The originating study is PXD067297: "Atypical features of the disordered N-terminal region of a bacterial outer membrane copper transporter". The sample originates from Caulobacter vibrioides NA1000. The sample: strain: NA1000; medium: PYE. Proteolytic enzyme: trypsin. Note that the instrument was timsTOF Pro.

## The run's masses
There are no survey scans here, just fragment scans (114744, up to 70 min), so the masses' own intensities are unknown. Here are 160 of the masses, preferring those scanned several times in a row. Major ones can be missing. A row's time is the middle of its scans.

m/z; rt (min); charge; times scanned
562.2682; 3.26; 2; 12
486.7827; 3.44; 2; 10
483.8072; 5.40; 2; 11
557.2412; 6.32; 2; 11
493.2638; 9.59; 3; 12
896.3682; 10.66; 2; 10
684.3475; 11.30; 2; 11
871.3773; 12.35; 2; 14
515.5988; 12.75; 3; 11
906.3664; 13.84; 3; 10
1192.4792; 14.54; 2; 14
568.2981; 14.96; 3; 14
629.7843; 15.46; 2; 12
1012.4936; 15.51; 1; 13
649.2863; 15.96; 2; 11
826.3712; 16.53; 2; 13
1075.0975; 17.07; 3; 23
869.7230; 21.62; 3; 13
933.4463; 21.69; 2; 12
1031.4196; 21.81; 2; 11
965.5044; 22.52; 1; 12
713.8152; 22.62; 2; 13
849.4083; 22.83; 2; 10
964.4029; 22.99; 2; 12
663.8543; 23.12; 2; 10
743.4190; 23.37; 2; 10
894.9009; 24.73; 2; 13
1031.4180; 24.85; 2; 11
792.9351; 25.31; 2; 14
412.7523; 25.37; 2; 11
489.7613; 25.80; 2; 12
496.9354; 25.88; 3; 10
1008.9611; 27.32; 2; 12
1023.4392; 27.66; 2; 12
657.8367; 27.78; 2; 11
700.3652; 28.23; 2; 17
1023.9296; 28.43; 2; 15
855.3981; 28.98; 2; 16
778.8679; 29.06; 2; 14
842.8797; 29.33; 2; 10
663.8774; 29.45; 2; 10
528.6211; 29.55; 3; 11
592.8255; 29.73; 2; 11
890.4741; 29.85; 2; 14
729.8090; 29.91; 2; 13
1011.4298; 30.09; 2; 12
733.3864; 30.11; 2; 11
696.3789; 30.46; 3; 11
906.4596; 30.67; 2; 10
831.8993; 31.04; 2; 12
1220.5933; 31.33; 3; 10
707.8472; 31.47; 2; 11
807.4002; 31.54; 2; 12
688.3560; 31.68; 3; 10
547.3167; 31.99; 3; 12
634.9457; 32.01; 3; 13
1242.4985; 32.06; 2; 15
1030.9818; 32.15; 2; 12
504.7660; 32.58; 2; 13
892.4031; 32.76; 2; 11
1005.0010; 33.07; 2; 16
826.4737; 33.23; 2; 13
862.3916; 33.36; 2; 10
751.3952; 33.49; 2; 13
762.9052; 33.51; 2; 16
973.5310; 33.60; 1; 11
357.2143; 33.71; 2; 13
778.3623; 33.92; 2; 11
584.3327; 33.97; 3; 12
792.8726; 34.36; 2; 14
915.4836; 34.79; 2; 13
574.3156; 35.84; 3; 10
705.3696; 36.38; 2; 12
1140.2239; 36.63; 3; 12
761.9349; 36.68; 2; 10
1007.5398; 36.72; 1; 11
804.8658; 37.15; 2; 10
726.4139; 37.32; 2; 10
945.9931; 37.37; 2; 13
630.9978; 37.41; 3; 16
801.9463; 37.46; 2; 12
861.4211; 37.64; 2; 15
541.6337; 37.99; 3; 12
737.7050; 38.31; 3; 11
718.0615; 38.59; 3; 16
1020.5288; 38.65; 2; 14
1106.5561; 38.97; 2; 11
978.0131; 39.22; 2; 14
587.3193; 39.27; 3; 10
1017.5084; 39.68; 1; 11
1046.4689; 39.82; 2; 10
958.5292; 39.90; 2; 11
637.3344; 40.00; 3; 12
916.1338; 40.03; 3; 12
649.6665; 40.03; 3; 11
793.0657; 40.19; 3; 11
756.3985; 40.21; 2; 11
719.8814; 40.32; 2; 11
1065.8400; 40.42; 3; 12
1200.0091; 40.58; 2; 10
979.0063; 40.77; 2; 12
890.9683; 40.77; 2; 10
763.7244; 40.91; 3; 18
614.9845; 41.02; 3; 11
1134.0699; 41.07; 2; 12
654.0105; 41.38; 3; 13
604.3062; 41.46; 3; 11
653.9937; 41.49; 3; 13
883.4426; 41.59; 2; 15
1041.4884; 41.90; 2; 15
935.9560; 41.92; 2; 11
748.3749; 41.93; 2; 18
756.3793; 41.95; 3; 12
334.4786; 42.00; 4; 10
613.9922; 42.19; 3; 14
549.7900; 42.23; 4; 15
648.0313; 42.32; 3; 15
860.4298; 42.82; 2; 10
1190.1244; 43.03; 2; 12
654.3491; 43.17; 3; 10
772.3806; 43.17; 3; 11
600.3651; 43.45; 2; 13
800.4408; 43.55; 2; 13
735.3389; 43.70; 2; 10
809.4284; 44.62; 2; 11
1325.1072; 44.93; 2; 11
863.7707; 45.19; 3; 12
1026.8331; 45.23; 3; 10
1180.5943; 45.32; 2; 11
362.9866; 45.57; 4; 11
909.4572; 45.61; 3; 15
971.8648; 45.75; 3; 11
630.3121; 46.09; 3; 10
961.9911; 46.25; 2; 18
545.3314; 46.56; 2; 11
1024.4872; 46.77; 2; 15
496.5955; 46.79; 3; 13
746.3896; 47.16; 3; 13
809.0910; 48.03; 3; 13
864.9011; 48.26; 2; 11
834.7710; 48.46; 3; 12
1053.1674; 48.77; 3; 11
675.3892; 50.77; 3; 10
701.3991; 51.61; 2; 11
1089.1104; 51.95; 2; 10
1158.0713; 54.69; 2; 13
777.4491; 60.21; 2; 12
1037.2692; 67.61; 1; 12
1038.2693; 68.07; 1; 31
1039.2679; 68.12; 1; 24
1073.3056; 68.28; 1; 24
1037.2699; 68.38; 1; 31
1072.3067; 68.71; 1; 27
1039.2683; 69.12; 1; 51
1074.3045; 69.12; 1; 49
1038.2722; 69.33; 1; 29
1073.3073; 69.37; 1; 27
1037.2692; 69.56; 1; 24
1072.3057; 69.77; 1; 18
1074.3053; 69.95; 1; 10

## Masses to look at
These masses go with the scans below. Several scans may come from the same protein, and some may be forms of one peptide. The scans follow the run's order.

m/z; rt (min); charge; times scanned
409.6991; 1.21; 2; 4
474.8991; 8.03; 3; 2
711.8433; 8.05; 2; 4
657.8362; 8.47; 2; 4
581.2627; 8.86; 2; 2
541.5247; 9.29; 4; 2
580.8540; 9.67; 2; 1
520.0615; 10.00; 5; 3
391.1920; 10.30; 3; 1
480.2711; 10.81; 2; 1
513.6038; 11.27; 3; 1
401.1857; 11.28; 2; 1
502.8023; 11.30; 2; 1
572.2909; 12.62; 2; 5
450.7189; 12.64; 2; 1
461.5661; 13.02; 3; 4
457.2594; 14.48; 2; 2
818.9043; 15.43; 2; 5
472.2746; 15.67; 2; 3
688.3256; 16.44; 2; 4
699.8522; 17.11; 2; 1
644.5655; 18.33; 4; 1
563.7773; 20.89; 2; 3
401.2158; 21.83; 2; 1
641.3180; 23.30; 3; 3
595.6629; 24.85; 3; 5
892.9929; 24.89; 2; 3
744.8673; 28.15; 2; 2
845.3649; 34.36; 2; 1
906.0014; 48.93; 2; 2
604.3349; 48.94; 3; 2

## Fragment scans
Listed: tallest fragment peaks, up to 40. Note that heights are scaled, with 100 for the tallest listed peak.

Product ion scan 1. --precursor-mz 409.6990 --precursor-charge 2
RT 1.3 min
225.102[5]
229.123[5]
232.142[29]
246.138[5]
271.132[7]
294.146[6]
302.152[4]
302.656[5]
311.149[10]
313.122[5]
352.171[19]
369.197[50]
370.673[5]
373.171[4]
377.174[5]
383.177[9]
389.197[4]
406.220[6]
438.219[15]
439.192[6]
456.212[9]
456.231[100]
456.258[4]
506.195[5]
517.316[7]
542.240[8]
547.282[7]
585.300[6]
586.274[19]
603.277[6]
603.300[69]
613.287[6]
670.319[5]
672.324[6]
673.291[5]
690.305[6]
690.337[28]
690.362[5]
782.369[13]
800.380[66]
Peptide: QSFSHGR
Conf.: 99%
Could also be: nothing close
Interpreted peaks:
y4: 456.231
y5: 603.300
y3: 369.197
y2: 232.142
y6: 690.337
y5-17: 586.274
y3-17: 352.171
y4-18: 438.219
y5-18: 585.300
y6-18: 672.324
y5^2+: 302.152

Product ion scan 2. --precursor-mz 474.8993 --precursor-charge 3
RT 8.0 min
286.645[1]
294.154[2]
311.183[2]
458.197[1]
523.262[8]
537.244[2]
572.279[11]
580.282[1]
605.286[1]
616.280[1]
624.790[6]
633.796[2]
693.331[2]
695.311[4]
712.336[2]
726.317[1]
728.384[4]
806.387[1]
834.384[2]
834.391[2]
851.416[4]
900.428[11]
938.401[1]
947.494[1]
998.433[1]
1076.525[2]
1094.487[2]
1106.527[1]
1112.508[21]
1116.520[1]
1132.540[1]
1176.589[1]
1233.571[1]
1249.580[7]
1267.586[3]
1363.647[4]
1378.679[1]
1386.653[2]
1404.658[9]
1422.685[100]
Peptide: GPRPDGDRPQGDR
Conf.: 99%
Could also be: nothing close
Interpreted peaks:
precursor: 1422.685
y10: 1112.508
y8: 900.428
y5: 572.279
b5: 523.262
b12^2+: 624.790
b8: 851.416
y6: 728.384
b7: 695.311
b8-17: 834.384
b3: 311.183
b10: 1076.525
b3-17: 294.154
b11-17: 1116.520
b12-17^2+: 616.280
y5^2+: 286.645
y9-17: 998.433
b6: 580.282
y4-17: 458.197

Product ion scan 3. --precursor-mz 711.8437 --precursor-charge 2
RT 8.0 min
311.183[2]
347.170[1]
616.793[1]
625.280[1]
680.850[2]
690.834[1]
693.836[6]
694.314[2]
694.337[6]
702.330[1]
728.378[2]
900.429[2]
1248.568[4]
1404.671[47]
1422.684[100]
Same neutral mass as scan 2, in a different charge state and at about the same time. Recurring here: scan 2's b3, y6 and y8.
Peptide: GPRPDGDRPQGDR
Conf.: 90%
Could also be: nothing close
Interpreted peaks:
precursor: 1422.684
b12: 1248.568
y8: 900.429
y6: 728.378
b3: 311.183
y3: 347.170

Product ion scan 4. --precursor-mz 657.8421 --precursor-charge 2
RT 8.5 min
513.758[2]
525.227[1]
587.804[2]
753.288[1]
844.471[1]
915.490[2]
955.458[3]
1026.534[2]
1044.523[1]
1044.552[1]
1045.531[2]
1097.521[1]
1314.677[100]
Peptide: AAQEAAQREAAAK
Conf.: 90%
Could also be: nothing close
Interpreted peaks:
precursor: 1314.677
b9: 955.458
y9: 915.490
b10^2+: 513.758
y10-18: 1026.534
b11: 1097.521
b6-17: 525.227
y8: 844.471
y10: 1044.552

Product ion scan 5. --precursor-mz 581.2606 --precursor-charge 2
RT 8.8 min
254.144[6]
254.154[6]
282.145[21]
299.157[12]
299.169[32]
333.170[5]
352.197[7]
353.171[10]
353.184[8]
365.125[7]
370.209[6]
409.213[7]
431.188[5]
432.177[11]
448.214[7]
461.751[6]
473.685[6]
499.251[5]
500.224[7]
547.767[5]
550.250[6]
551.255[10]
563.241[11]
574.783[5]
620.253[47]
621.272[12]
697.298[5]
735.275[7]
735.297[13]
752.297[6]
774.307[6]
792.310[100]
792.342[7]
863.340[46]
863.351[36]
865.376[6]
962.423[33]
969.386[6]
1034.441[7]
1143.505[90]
Peptide: QAVAGDGDSADR
Conf.: 99%
Could also be: nothing close
Interpreted peaks:
y8: 792.310
y6: 620.253
y9: 863.351
y10: 962.423
b3: 299.169
b3-17: 282.145
y7: 735.297
y5: 563.241
y9^2+: 432.177
b4-17: 353.184
b4-18: 352.197
y4: 448.214
b5-18: 409.213
b4: 370.209
y8-18: 774.307
b11-18: 969.386
y4-17: 431.188

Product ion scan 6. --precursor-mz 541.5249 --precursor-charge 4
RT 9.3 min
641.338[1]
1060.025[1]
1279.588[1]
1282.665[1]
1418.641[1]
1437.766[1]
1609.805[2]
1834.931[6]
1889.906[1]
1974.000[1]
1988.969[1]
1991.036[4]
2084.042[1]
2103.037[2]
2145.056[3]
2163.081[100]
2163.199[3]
Peptide: GDRPQGDRPQGDRPQQTVR
Conf.: 90%
Could also be: nothing close
Interpreted peaks:
precursor: 2163.081
y16: 1834.931
y17: 1991.036
y14: 1609.805
b18: 1988.969
y11^2+: 641.338
y12: 1437.766
b13-17: 1418.641
y17-17: 1974.000
b17: 1889.906
b12: 1279.588

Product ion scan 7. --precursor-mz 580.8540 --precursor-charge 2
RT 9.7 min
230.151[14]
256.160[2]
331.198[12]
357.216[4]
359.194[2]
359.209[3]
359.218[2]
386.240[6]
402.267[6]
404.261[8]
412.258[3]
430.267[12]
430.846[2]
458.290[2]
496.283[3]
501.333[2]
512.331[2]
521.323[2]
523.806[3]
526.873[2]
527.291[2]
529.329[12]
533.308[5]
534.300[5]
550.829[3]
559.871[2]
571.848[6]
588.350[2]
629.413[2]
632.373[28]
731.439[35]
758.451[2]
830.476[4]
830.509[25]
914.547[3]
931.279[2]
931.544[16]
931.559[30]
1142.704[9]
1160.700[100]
Peptide: TKTVVVETKR
Conf.: 99%
Could also be: nothing close
Interpreted peaks:
precursor: 1160.700
y6: 731.439
y8: 931.559
y5: 632.373
y7: 830.509
b2: 230.151
b5: 529.329
b4: 430.267
b3: 331.198
y3: 404.261
precursor-18^2+: 571.848
y4: 533.308
y6-18^2+: 357.216
b4-18: 412.258
y8-17: 914.547
y9-18^2+: 521.323
int ETK: 359.194

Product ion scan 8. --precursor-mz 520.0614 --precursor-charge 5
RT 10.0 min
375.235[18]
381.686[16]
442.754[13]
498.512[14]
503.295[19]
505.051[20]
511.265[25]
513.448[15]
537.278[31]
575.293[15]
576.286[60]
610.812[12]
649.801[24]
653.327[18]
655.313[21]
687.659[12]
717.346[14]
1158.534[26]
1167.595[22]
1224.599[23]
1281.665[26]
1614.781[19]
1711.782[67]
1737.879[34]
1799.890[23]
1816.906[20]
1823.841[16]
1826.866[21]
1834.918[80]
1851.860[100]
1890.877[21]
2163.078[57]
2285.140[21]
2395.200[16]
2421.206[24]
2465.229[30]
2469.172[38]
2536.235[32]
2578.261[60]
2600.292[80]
Peptide: GGYRGDRPQGDRPQGDRPQQTVR
Conf.: 90%
Could also be: nothing close
Interpreted peaks:
b17-17: 1851.860
y16: 1834.918
y19: 2163.078
y15: 1737.879
y14^3+: 537.278
y21-17: 2465.229
y11: 1281.665
b12-17^2+: 649.801
y10-17: 1167.595
y16-18: 1816.906
y4: 503.295
y3: 375.235
b7^2+: 381.686
y7^2+: 442.754

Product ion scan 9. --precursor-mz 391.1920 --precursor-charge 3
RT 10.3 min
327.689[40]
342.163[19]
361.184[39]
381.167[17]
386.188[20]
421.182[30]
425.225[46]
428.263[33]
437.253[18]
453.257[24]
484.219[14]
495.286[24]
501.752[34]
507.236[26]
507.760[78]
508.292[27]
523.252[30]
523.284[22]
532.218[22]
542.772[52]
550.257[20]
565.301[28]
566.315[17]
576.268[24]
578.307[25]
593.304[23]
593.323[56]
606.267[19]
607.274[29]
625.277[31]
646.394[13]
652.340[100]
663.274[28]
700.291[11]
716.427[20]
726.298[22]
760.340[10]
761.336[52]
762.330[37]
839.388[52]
Peptide: SAPRPGGGAMDR
Conf.: 90%
Could also be: nothing close
Interpreted peaks:
y11^2+: 542.772
y3: 421.182
y5-17: 532.218
y6: 606.267
b6: 566.315
y8: 760.340

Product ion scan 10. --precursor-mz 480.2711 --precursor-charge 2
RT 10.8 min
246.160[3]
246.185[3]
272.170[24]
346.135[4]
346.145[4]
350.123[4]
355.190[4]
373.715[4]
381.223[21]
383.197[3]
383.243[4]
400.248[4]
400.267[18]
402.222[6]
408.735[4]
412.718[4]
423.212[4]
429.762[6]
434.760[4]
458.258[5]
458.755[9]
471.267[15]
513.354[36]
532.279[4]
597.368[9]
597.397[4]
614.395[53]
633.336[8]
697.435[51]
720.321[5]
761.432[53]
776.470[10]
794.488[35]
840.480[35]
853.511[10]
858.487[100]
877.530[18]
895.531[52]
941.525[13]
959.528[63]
Peptide: TPM(ox)TLKPR
Conf.: 99%
Could also be: nothing close
Interpreted peaks:
y7: 858.487
precursor: 959.528
y5: 614.395
y6: 761.432
y6-64: 697.435
y4: 513.354
y7-64: 794.488
y7-18: 840.480
y2: 272.170
y6^2+: 381.223
y3: 400.267
precursor-18^2+: 471.267
y5-17: 597.368
b3: 346.145
y3-17: 383.243

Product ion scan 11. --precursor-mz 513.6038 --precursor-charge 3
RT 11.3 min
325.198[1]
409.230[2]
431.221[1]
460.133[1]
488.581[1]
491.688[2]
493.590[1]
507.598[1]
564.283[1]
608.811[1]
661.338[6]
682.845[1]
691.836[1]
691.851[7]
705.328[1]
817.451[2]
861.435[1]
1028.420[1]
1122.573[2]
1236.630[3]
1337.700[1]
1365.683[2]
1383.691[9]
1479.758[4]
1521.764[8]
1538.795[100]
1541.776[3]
Peptide: RPAPQGDRPFNQR
Conf.: 99%
Could also be: nothing close
Interpreted peaks:
precursor: 1538.795
y12^2+: 691.851
y5: 661.338
b11: 1236.630
y12-17: 1365.683
y6: 817.451
y6^2+: 409.230
b10: 1122.573
y4: 564.283
b7-17: 705.328
precursor-18^3+: 507.598
b12^2+: 682.845
b8-17: 861.435
b3: 325.198
b8-17^2+: 431.221

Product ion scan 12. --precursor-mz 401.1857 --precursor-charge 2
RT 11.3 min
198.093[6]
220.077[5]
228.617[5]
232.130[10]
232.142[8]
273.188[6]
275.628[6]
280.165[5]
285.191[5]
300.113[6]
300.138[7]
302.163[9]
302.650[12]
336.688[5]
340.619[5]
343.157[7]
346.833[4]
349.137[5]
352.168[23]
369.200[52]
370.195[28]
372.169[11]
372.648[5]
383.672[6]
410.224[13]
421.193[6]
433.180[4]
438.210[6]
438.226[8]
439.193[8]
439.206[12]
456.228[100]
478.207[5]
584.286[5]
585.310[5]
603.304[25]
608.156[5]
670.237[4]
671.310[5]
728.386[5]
Relative to scan 1, the neutral mass is about 17.03 Da lighter. Recurring here: scan 1's y2, y3, y4 and y5.
Peptide: (pyro)-QSFSHGR
Conf.: 98%
Could also be: nothing close
Interpreted peaks:
y4: 456.228
y3: 369.200
y5: 603.304
y3-17: 352.168
y4-17: 439.206
int FSH: 372.169
y2: 232.142
y4-18: 438.226
y4^2+: 228.617
b4: 433.180

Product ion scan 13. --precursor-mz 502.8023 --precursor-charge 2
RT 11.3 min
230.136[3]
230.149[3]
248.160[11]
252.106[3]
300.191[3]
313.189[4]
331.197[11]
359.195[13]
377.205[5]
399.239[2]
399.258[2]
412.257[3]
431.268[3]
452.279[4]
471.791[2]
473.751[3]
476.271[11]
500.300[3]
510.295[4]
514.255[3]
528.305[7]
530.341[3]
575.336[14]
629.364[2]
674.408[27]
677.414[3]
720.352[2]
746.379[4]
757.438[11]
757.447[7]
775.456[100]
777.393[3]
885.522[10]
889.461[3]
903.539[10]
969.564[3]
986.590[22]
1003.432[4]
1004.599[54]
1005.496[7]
Compared with scan 7, this peptide measures about 156.10 Da lighter. Shared peaks include scan 7's b2 and b3. Shifted by that mass: scan 7's y3 to 248.160 (y2 here), y4 to 377.205 (y3 here), y5 to 476.271 (y4 here), y6 to 575.336 (y5 here), y7 to 674.408 (y6 here).
Peptide: TKTVVVETK
Conf.: 99%
Could also be: nothing close
Interpreted peaks:
y7: 775.456
precursor: 1004.599
y6: 674.408
y5: 575.336
y3-18: 359.195
y4: 476.271
y2: 248.160
b3: 331.197
b7: 757.447
y3: 377.205
y8^2+: 452.279
b3-18: 313.189
b4-18: 412.257
b2: 230.149
int TVV: 300.191
int TVVV: 399.258

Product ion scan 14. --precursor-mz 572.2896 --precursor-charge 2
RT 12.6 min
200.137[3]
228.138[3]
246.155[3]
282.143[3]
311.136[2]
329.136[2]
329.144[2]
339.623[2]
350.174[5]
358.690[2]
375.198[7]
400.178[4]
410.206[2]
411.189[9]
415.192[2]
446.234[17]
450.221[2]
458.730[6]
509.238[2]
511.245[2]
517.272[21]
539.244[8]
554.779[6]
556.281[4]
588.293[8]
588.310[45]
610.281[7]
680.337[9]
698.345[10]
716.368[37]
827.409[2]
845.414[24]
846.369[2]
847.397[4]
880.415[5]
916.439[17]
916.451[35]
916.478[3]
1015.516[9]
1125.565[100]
Peptide: QVAEQAAAEAR
Conf.: 99%
Could also be: nothing close
Interpreted peaks:
y6: 588.310
y7: 716.368
y9: 916.451
y8: 845.414
y5: 517.272
y4: 446.234
b7: 698.345
b7-18: 680.337
y10: 1015.516
b4-17: 411.189
b5-17: 539.244
b6-17: 610.281
y3: 375.198
y9^2+: 458.730
y7-17^2+: 350.174
b9-18: 880.415
b5: 556.281
b2: 228.138
b3-17: 282.143
y2: 246.155
a2: 200.137
b4-18: 410.206
int AEQ-18: 311.136
y7^2+: 358.690
y9-17^2+: 450.221
y8-18: 827.409
int AEQ: 329.144

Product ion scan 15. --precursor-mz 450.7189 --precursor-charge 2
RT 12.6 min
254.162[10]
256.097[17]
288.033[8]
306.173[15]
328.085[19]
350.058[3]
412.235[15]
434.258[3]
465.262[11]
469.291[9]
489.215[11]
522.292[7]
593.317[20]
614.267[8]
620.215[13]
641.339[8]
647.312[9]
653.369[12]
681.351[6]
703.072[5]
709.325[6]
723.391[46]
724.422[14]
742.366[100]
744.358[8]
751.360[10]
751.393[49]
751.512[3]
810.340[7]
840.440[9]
Peptide: SAPRPGGGAM
Conf.: 40%
Could also be: nothing close
Interpreted peaks:
y8: 742.366
b9: 751.393
a9: 723.391
b4: 412.235
y6: 489.215

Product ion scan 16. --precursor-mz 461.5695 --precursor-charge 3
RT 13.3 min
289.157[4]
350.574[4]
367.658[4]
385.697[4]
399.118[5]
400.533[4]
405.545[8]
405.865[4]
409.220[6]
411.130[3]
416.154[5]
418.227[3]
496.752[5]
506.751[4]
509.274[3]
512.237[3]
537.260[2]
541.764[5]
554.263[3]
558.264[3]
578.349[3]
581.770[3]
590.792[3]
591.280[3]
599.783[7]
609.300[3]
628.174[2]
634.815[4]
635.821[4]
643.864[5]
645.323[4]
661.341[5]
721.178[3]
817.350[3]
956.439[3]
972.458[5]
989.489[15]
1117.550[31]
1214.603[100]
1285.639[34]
Peptide: PAPQGDRPFNQR
Conf.: 99%
Could also be: nothing close
Interpreted peaks:
y10: 1214.603
y11: 1285.639
y9: 1117.550
y8: 989.489
y5: 661.341
y8-17: 972.458
y11-17^2+: 634.815
int PQGDR: 554.263

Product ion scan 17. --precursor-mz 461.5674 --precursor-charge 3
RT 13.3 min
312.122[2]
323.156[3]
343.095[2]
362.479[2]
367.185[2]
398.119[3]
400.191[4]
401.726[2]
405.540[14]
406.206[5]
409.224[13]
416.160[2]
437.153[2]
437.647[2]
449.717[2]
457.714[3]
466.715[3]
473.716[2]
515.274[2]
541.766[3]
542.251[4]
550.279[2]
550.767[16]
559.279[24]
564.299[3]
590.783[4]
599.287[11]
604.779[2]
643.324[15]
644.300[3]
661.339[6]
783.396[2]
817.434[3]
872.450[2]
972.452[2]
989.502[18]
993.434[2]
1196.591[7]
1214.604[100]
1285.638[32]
Same precursor as scan 16 and at about the same time. Recurring here: scan 16's y5, y8, y10 and y11.
Peptide: PAPQGDRPFNQR
Conf.: 99%
Could also be: nothing close
Interpreted peaks:
y10: 1214.604
y11: 1285.638
y9^2+: 559.279
y8: 989.502
y9-17^2+: 550.767
y11^2+: 643.324
y10^3+: 405.540
y6^2+: 409.224
y10-17^2+: 599.287
y10-18: 1196.591
y5: 661.339
y3-17: 400.191
y6: 817.434
y4: 564.299
y8-17: 972.452
y9-18^2+: 550.279
int RPFN: 515.274

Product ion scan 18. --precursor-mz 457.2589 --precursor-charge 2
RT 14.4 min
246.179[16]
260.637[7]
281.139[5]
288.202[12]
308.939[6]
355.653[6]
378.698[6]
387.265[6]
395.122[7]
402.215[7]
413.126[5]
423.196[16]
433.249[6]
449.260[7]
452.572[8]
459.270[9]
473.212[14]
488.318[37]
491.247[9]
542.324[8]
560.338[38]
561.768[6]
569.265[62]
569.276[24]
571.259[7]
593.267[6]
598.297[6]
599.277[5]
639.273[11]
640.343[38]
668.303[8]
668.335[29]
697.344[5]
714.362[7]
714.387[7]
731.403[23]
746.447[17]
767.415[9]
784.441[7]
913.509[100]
Peptide: no reliable match

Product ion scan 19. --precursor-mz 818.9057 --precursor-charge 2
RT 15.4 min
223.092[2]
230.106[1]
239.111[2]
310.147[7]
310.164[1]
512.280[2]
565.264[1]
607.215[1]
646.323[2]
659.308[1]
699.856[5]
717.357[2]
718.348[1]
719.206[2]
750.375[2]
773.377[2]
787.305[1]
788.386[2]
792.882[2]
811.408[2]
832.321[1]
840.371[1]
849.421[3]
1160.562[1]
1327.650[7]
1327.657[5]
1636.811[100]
Peptide: THAPASGNLAAPSSAER
Conf.: 90%
Could also be: nothing close
Interpreted peaks:
precursor: 1636.811
b3: 310.147
y15^2+: 699.856
y14: 1327.657
b9: 849.421
y6: 646.323
y8: 788.386
y7: 717.357
b2: 239.111
b6: 565.264

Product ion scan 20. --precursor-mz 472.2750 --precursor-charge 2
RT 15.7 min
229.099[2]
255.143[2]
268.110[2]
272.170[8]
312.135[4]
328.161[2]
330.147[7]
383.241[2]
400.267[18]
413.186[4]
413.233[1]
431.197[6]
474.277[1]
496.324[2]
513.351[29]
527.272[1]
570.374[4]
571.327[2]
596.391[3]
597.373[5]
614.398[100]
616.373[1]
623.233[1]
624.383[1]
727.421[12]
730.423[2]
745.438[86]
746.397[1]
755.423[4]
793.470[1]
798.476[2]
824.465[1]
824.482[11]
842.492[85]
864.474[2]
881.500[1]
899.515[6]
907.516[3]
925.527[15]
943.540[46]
Relative to scan 10, this peptide measures about 15.99 Da lighter. Recurring here: scan 10's y2, y3, y4 and y5. Moved by the same mass: scan 10's b3 to 330.147, y6 to 745.438, y7 to 842.492.
Peptide: TPMTLKPR
Conf.: 99%
Could also be: nothing close
Interpreted peaks:
y5: 614.398
y6: 745.438
y7: 842.492
precursor: 943.540
y4: 513.351
y3: 400.267
y6-18: 727.421
y7-18: 824.482
y2: 272.170
b3: 330.147
b4: 431.197
y5-17: 597.373
b3-18: 312.135
b4-18: 413.186
y5-18: 596.391
y3-17: 383.241
int PM: 229.099
y4-17: 496.324
int PMTLK: 571.327
y2-17: 255.143
int MTLK: 474.277
y7-17^2+: 413.233

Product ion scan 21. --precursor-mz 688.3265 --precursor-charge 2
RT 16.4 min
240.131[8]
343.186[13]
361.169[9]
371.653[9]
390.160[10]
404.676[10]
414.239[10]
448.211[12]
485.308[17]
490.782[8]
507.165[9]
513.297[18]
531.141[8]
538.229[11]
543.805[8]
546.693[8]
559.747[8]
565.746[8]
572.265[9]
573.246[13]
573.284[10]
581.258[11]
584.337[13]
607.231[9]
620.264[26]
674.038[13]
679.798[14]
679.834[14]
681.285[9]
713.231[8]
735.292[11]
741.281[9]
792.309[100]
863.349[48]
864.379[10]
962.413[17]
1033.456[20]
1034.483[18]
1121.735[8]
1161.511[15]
Relative to scan 5, the neutral mass is about 214.13 Da heavier. Shared peaks include that scan's y4, y6, y7, y8, y9 and y10. Moved by the same mass: that scan's b3 to 513.297 (b5 here), b4 to 584.337 (b6 here).
Peptide: TIQAVAGDGDSADR
Conf.: 99%
Could also be: nothing close
Interpreted peaks:
y8: 792.309
y9: 863.349
y6: 620.264
y11: 1033.456
b5: 513.297
y10: 962.413
a5: 485.308
y12: 1161.511
b6: 584.337
y4: 448.211
y12^2+: 581.258
y7: 735.292
b4: 414.239
y12-18^2+: 572.265

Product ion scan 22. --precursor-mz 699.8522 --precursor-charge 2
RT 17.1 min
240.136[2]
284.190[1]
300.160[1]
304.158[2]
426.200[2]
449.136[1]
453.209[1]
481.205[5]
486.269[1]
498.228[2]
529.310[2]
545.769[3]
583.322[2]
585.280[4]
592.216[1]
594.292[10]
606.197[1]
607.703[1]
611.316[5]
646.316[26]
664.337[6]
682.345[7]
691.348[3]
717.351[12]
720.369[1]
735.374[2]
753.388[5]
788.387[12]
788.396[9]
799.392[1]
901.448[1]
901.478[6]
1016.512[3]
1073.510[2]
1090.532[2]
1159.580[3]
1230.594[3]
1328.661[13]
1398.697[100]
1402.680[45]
Compared with scan 19, the neutral mass is about 238.11 Da lighter. Recurring here: scan 19's y6, y7 and y8. Shifted by that mass: that scan's b9 to 611.316 (b7 here).
Peptide: APASGNLAAPSSAER
Conf.: 99%
Could also be: nothing close
Interpreted peaks:
precursor: 1398.697
y6: 646.316
y8: 788.387
y7: 717.351
b7-17: 594.292
b8: 682.345
y14^2+: 664.337
y9: 901.478
b7: 611.316
b6-17: 481.205
b9: 753.388
y13: 1230.594
precursor-17^2+: 691.348
y12: 1159.580
b6: 498.228
b3: 240.136
a7: 583.322
b9-18: 735.374
y2: 304.158

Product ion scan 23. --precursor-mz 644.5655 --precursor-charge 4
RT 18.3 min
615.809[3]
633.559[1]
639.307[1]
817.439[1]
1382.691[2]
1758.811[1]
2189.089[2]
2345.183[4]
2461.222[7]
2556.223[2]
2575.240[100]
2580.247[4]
Peptide: DDRPSTTTYRPAPQGDRPFNQR
Conf.: 60%
Could also be: nothing close
Interpreted peaks:
precursor: 2575.240
y20: 2345.183
y21^4+: 615.809
y19: 2189.089
y12: 1382.691
y6: 817.439
b16: 1758.811

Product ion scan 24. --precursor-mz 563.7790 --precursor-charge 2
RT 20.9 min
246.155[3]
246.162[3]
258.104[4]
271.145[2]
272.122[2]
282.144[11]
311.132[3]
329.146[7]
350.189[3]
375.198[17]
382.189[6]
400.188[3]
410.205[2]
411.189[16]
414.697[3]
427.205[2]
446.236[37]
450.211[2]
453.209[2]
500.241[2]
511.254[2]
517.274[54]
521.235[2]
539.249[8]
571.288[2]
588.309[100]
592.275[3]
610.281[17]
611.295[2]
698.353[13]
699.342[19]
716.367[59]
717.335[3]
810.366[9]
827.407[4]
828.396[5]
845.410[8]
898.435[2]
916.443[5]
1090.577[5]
Against scan 14, the neutral mass is about 17.02 Da lighter. Recurring here: that scan's y2, y3, y4, y5, y6, y7, y8 and y9. Shifted by that mass: scan 14's b5 to 539.249.
Peptide: (pyro)-QVAEQAAAEAR
Conf.: 99%
Could also be: nothing close
Interpreted peaks:
y6: 588.309
y7: 716.367
y5: 517.274
y4: 446.236
y7-17: 699.342
b6: 610.281
y3: 375.198
b4: 411.189
y7-18: 698.353
b3: 282.144
b5: 539.249
y8: 845.410
int AEQ: 329.146
y9: 916.443
y8-18: 827.407
y8-17^2+: 414.697
b6-18: 592.275
y2: 246.155
int AEQ-18: 311.132
y9-17^2+: 450.211
y5-17: 500.241
int AAE: 272.122
y9-18: 898.435
a5: 511.254
b5-18: 521.235
y6-17: 571.288

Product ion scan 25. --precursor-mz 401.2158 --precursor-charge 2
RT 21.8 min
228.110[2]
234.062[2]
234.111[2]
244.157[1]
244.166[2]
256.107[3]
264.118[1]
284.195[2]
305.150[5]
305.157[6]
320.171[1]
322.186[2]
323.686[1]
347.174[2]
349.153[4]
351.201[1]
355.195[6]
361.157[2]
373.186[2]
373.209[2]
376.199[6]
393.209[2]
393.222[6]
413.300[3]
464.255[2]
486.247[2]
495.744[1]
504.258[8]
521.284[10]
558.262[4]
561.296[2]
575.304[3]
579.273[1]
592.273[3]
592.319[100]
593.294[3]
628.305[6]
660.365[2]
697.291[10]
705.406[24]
Peptide: APTAGQTR
Conf.: 50%
Could also be: nothing close
Interpreted peaks: no ion series assigned

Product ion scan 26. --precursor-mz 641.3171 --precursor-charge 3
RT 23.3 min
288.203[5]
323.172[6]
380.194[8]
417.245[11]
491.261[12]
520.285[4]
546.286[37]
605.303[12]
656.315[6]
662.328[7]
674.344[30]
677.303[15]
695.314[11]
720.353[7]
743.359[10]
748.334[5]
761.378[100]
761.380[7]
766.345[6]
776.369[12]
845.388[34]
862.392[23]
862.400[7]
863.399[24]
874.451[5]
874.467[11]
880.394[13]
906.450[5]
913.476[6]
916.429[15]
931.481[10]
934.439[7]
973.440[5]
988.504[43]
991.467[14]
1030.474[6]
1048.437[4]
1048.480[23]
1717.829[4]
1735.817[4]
Peptide: PAPPQGGGGGSAGGLSQEELR
Conf.: 99%
Could also be: nothing close
Interpreted peaks:
y6: 761.378
y9: 988.504
y4: 546.286
b11-18: 845.388
y5: 674.344
b11: 863.399
b14: 1048.480
b12-18: 916.429
b13: 991.467
b10: 776.369
b7: 605.303
b5: 491.261
y7: 874.467
y3: 417.245
y8: 931.481
int PPQG: 380.194
b8: 662.328
b12: 934.439
y8-18: 913.476
int PPQ: 323.172
b14-18: 1030.474
b13-18: 973.440
y2: 288.203

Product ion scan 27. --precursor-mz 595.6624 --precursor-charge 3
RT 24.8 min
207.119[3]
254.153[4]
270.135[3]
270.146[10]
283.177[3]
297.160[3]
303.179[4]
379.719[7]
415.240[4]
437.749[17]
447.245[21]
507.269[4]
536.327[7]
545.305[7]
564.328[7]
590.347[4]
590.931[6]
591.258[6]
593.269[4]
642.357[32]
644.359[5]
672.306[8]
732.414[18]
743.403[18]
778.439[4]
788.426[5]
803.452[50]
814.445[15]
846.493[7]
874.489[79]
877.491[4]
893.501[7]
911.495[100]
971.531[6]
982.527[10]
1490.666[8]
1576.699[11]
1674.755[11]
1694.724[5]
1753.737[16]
Peptide: GPRPGVPAAAPATPEIQR
Conf.: 99%
Could also be: nothing close
Interpreted peaks:
y8: 911.495
b10: 874.489
b9: 803.452
y5: 642.357
b5-18: 447.245
b8: 732.414
y6: 743.403
b10^2+: 437.749
y7: 814.445
y9: 982.527
int PAT: 270.146
b6: 564.328
y4: 545.305
a6: 536.327
a10: 846.493
b11: 971.531
b7-17: 644.359
y2: 303.179

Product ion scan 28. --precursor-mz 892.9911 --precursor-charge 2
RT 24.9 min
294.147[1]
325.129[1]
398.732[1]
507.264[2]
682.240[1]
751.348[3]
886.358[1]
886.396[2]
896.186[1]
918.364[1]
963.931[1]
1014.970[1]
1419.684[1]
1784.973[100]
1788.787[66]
Peptide: GPRPGVPAAAPATPEIQR
Conf.: 60%
Could also be: nothing close
Interpreted peaks:
precursor: 1784.973

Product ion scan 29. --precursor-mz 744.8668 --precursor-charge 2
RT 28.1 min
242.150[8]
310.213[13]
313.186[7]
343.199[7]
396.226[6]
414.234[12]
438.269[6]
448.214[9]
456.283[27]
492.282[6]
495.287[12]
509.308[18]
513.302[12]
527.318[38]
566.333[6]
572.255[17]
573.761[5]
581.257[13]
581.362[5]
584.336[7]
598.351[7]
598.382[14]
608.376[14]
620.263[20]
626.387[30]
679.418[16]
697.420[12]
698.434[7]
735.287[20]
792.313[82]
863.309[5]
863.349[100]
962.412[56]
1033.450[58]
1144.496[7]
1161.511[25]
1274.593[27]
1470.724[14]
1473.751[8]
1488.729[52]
Against scan 21, this peptide measures about 113.08 Da heavier. The peaks in common include that scan's y6, y7, y8, y9, y10, y11, y12 and y12^2+. Shifted by that mass: that scan's b4 to 527.318 (b5 here), b5 to 626.387 (b6 here), b6 to 697.420 (b7 here).
Peptide: LTIQAVAGDGDSADR
Conf.: 99%
Could also be: nothing close
Interpreted peaks:
y9: 863.349
y8: 792.313
y11: 1033.450
y10: 962.412
precursor: 1488.729
b5: 527.318
b6: 626.387
y13: 1274.593
b4: 456.283
y12: 1161.511
y6: 620.263
y7: 735.287
b5-18: 509.308
y12-18^2+: 572.255
b7-18: 679.418
b6-18: 608.376
y12^2+: 581.257
b3-18: 310.213
b7: 697.420
int TIQA: 414.234
y4: 448.214
int IQ: 242.150
int TIQ: 343.199
y12-17: 1144.496
int IQA: 313.186
b4-18: 438.269

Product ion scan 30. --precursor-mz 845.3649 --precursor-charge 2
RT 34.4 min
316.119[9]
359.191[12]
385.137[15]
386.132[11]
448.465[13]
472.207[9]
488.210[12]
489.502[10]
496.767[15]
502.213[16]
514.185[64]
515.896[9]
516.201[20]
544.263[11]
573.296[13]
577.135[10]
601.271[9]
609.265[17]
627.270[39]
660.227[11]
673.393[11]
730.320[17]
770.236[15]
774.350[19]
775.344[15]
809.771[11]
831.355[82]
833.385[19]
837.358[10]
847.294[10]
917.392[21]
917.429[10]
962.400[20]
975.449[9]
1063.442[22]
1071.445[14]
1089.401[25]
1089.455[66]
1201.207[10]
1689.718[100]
Peptide: VSEADVEEGFIGADDH
Conf.: 99%
Could also be: nothing close
Interpreted peaks:
precursor: 1689.718
y8: 831.355
y10: 1089.455
y5: 514.185
y6: 627.270
b10: 1063.442
y7: 774.350
b7: 730.320
y6-18: 609.265
b5: 502.213
y10-18: 1071.445
y3: 386.132
b6: 601.271

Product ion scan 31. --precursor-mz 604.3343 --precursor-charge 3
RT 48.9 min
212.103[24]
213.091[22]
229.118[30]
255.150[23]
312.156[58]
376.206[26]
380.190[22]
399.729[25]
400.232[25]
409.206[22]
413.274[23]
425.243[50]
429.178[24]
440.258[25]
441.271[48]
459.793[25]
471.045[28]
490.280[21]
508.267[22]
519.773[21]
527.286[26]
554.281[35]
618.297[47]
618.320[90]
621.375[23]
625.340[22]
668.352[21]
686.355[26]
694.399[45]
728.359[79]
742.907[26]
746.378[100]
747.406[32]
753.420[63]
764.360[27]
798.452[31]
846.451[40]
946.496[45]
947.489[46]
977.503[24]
Peptide: EVVIPDVITVQELSNR
Conf.: 90%
Could also be: nothing close
Interpreted peaks:
y6: 746.378
y5: 618.320
int PDV: 312.156
b4: 441.271
y8: 946.496
b2: 229.118
a4: 413.274

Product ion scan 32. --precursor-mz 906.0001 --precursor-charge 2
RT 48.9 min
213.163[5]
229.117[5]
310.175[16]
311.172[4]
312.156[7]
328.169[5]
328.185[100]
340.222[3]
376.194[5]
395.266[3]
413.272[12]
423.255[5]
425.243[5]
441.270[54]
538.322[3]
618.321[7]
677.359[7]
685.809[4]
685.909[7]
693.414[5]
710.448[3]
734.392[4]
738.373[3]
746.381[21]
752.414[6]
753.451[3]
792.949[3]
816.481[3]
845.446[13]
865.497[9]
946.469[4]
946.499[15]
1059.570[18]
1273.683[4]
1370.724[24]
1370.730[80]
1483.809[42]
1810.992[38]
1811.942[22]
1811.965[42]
Same neutral mass as scan 31, in a different charge state and at about the same time. Shared peaks include scan 31's b2, b4, y5, y6 and y8.
Peptide: EVVIPDVITVQELSNR
Conf.: 99%
Could also be: nothing close
Interpreted peaks:
b3: 328.185
y12: 1370.730
b4: 441.270
y13: 1483.809
precursor: 1810.992
y6: 746.381
y9: 1059.570
b3-18: 310.175
y8: 946.499
y7: 845.446
b8: 865.497
int PDV: 312.156
y5: 618.321
y12-17^2+: 677.359
b7: 752.414
y3: 376.194
b2: 229.117
b4-18: 423.255
y11: 1273.683
b5: 538.322

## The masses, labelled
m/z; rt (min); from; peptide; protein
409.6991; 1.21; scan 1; QSFSHGR; infB
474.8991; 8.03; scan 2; GPRPDGDRPQGDR; infB
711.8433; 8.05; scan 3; GPRPDGDRPQGDR; infB
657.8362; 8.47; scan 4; AAQEAAQREAAAK; infB
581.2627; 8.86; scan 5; QAVAGDGDSADR; infB
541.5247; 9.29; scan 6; GDRPQGDRPQGDRPQQTVR; infB
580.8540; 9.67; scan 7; TKTVVVETKR; infB
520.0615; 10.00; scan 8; GGYRGDRPQGDRPQGDRPQQTVR; infB
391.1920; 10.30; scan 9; SAPRPGGGAMDR; infB
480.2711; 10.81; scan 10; TPM(ox)TLKPR; infB
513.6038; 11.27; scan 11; RPAPQGDRPFNQR; infB
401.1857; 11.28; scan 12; (pyro)-QSFSHGR; infB
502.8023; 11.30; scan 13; TKTVVVETK; infB
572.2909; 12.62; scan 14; QVAEQAAAEAR; infB
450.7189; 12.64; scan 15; SAPRPGGGAM (only a guess); infB, if the peptide is right
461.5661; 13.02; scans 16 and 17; PAPQGDRPFNQR; infB
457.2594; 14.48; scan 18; no label; -
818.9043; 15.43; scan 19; THAPASGNLAAPSSAER; infB
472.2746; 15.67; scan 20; TPMTLKPR; infB
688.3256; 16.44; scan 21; TIQAVAGDGDSADR; infB
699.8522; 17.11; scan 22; APASGNLAAPSSAER; infB
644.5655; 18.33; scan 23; DDRPSTTTYRPAPQGDRPFNQR (uncertain); infB, if the peptide is right
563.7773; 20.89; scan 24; (pyro)-QVAEQAAAEAR; infB
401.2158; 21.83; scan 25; APTAGQTR (only a guess); a variant or close relative of infB, if the peptide is right
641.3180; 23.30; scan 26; PAPPQGGGGGSAGGLSQEELR; infB
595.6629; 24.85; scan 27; GPRPGVPAAAPATPEIQR; infB
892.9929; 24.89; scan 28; GPRPGVPAAAPATPEIQR (uncertain); infB, if the peptide is right
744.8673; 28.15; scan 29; LTIQAVAGDGDSADR; infB
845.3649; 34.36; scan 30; VSEADVEEGFIGADDH; infB
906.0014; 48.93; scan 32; EVVIPDVITVQELSNR; infB
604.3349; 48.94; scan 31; EVVIPDVITVQELSNR; infB

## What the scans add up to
- Scans 1, 2, 3, 4, 5, 6, 7, 8, 9, 10, 11, 12, 13, 14, 16, 17, 19, 20, 21, 22, 24, 26, 27, 29, 30, 31 and 32: 21 peptides of Translation initiation factor IF-2 (infB, Q9AC25). These scans cover residues 14-21, 32-48, 51-67, 77-97, 113-123, 126-138, 224-236, 260-295, 316-333, 337-348, 380-394, 425-440 and 484-499 of its 1009 residues. Scans 15, 23, 25 and 28 may belong here too.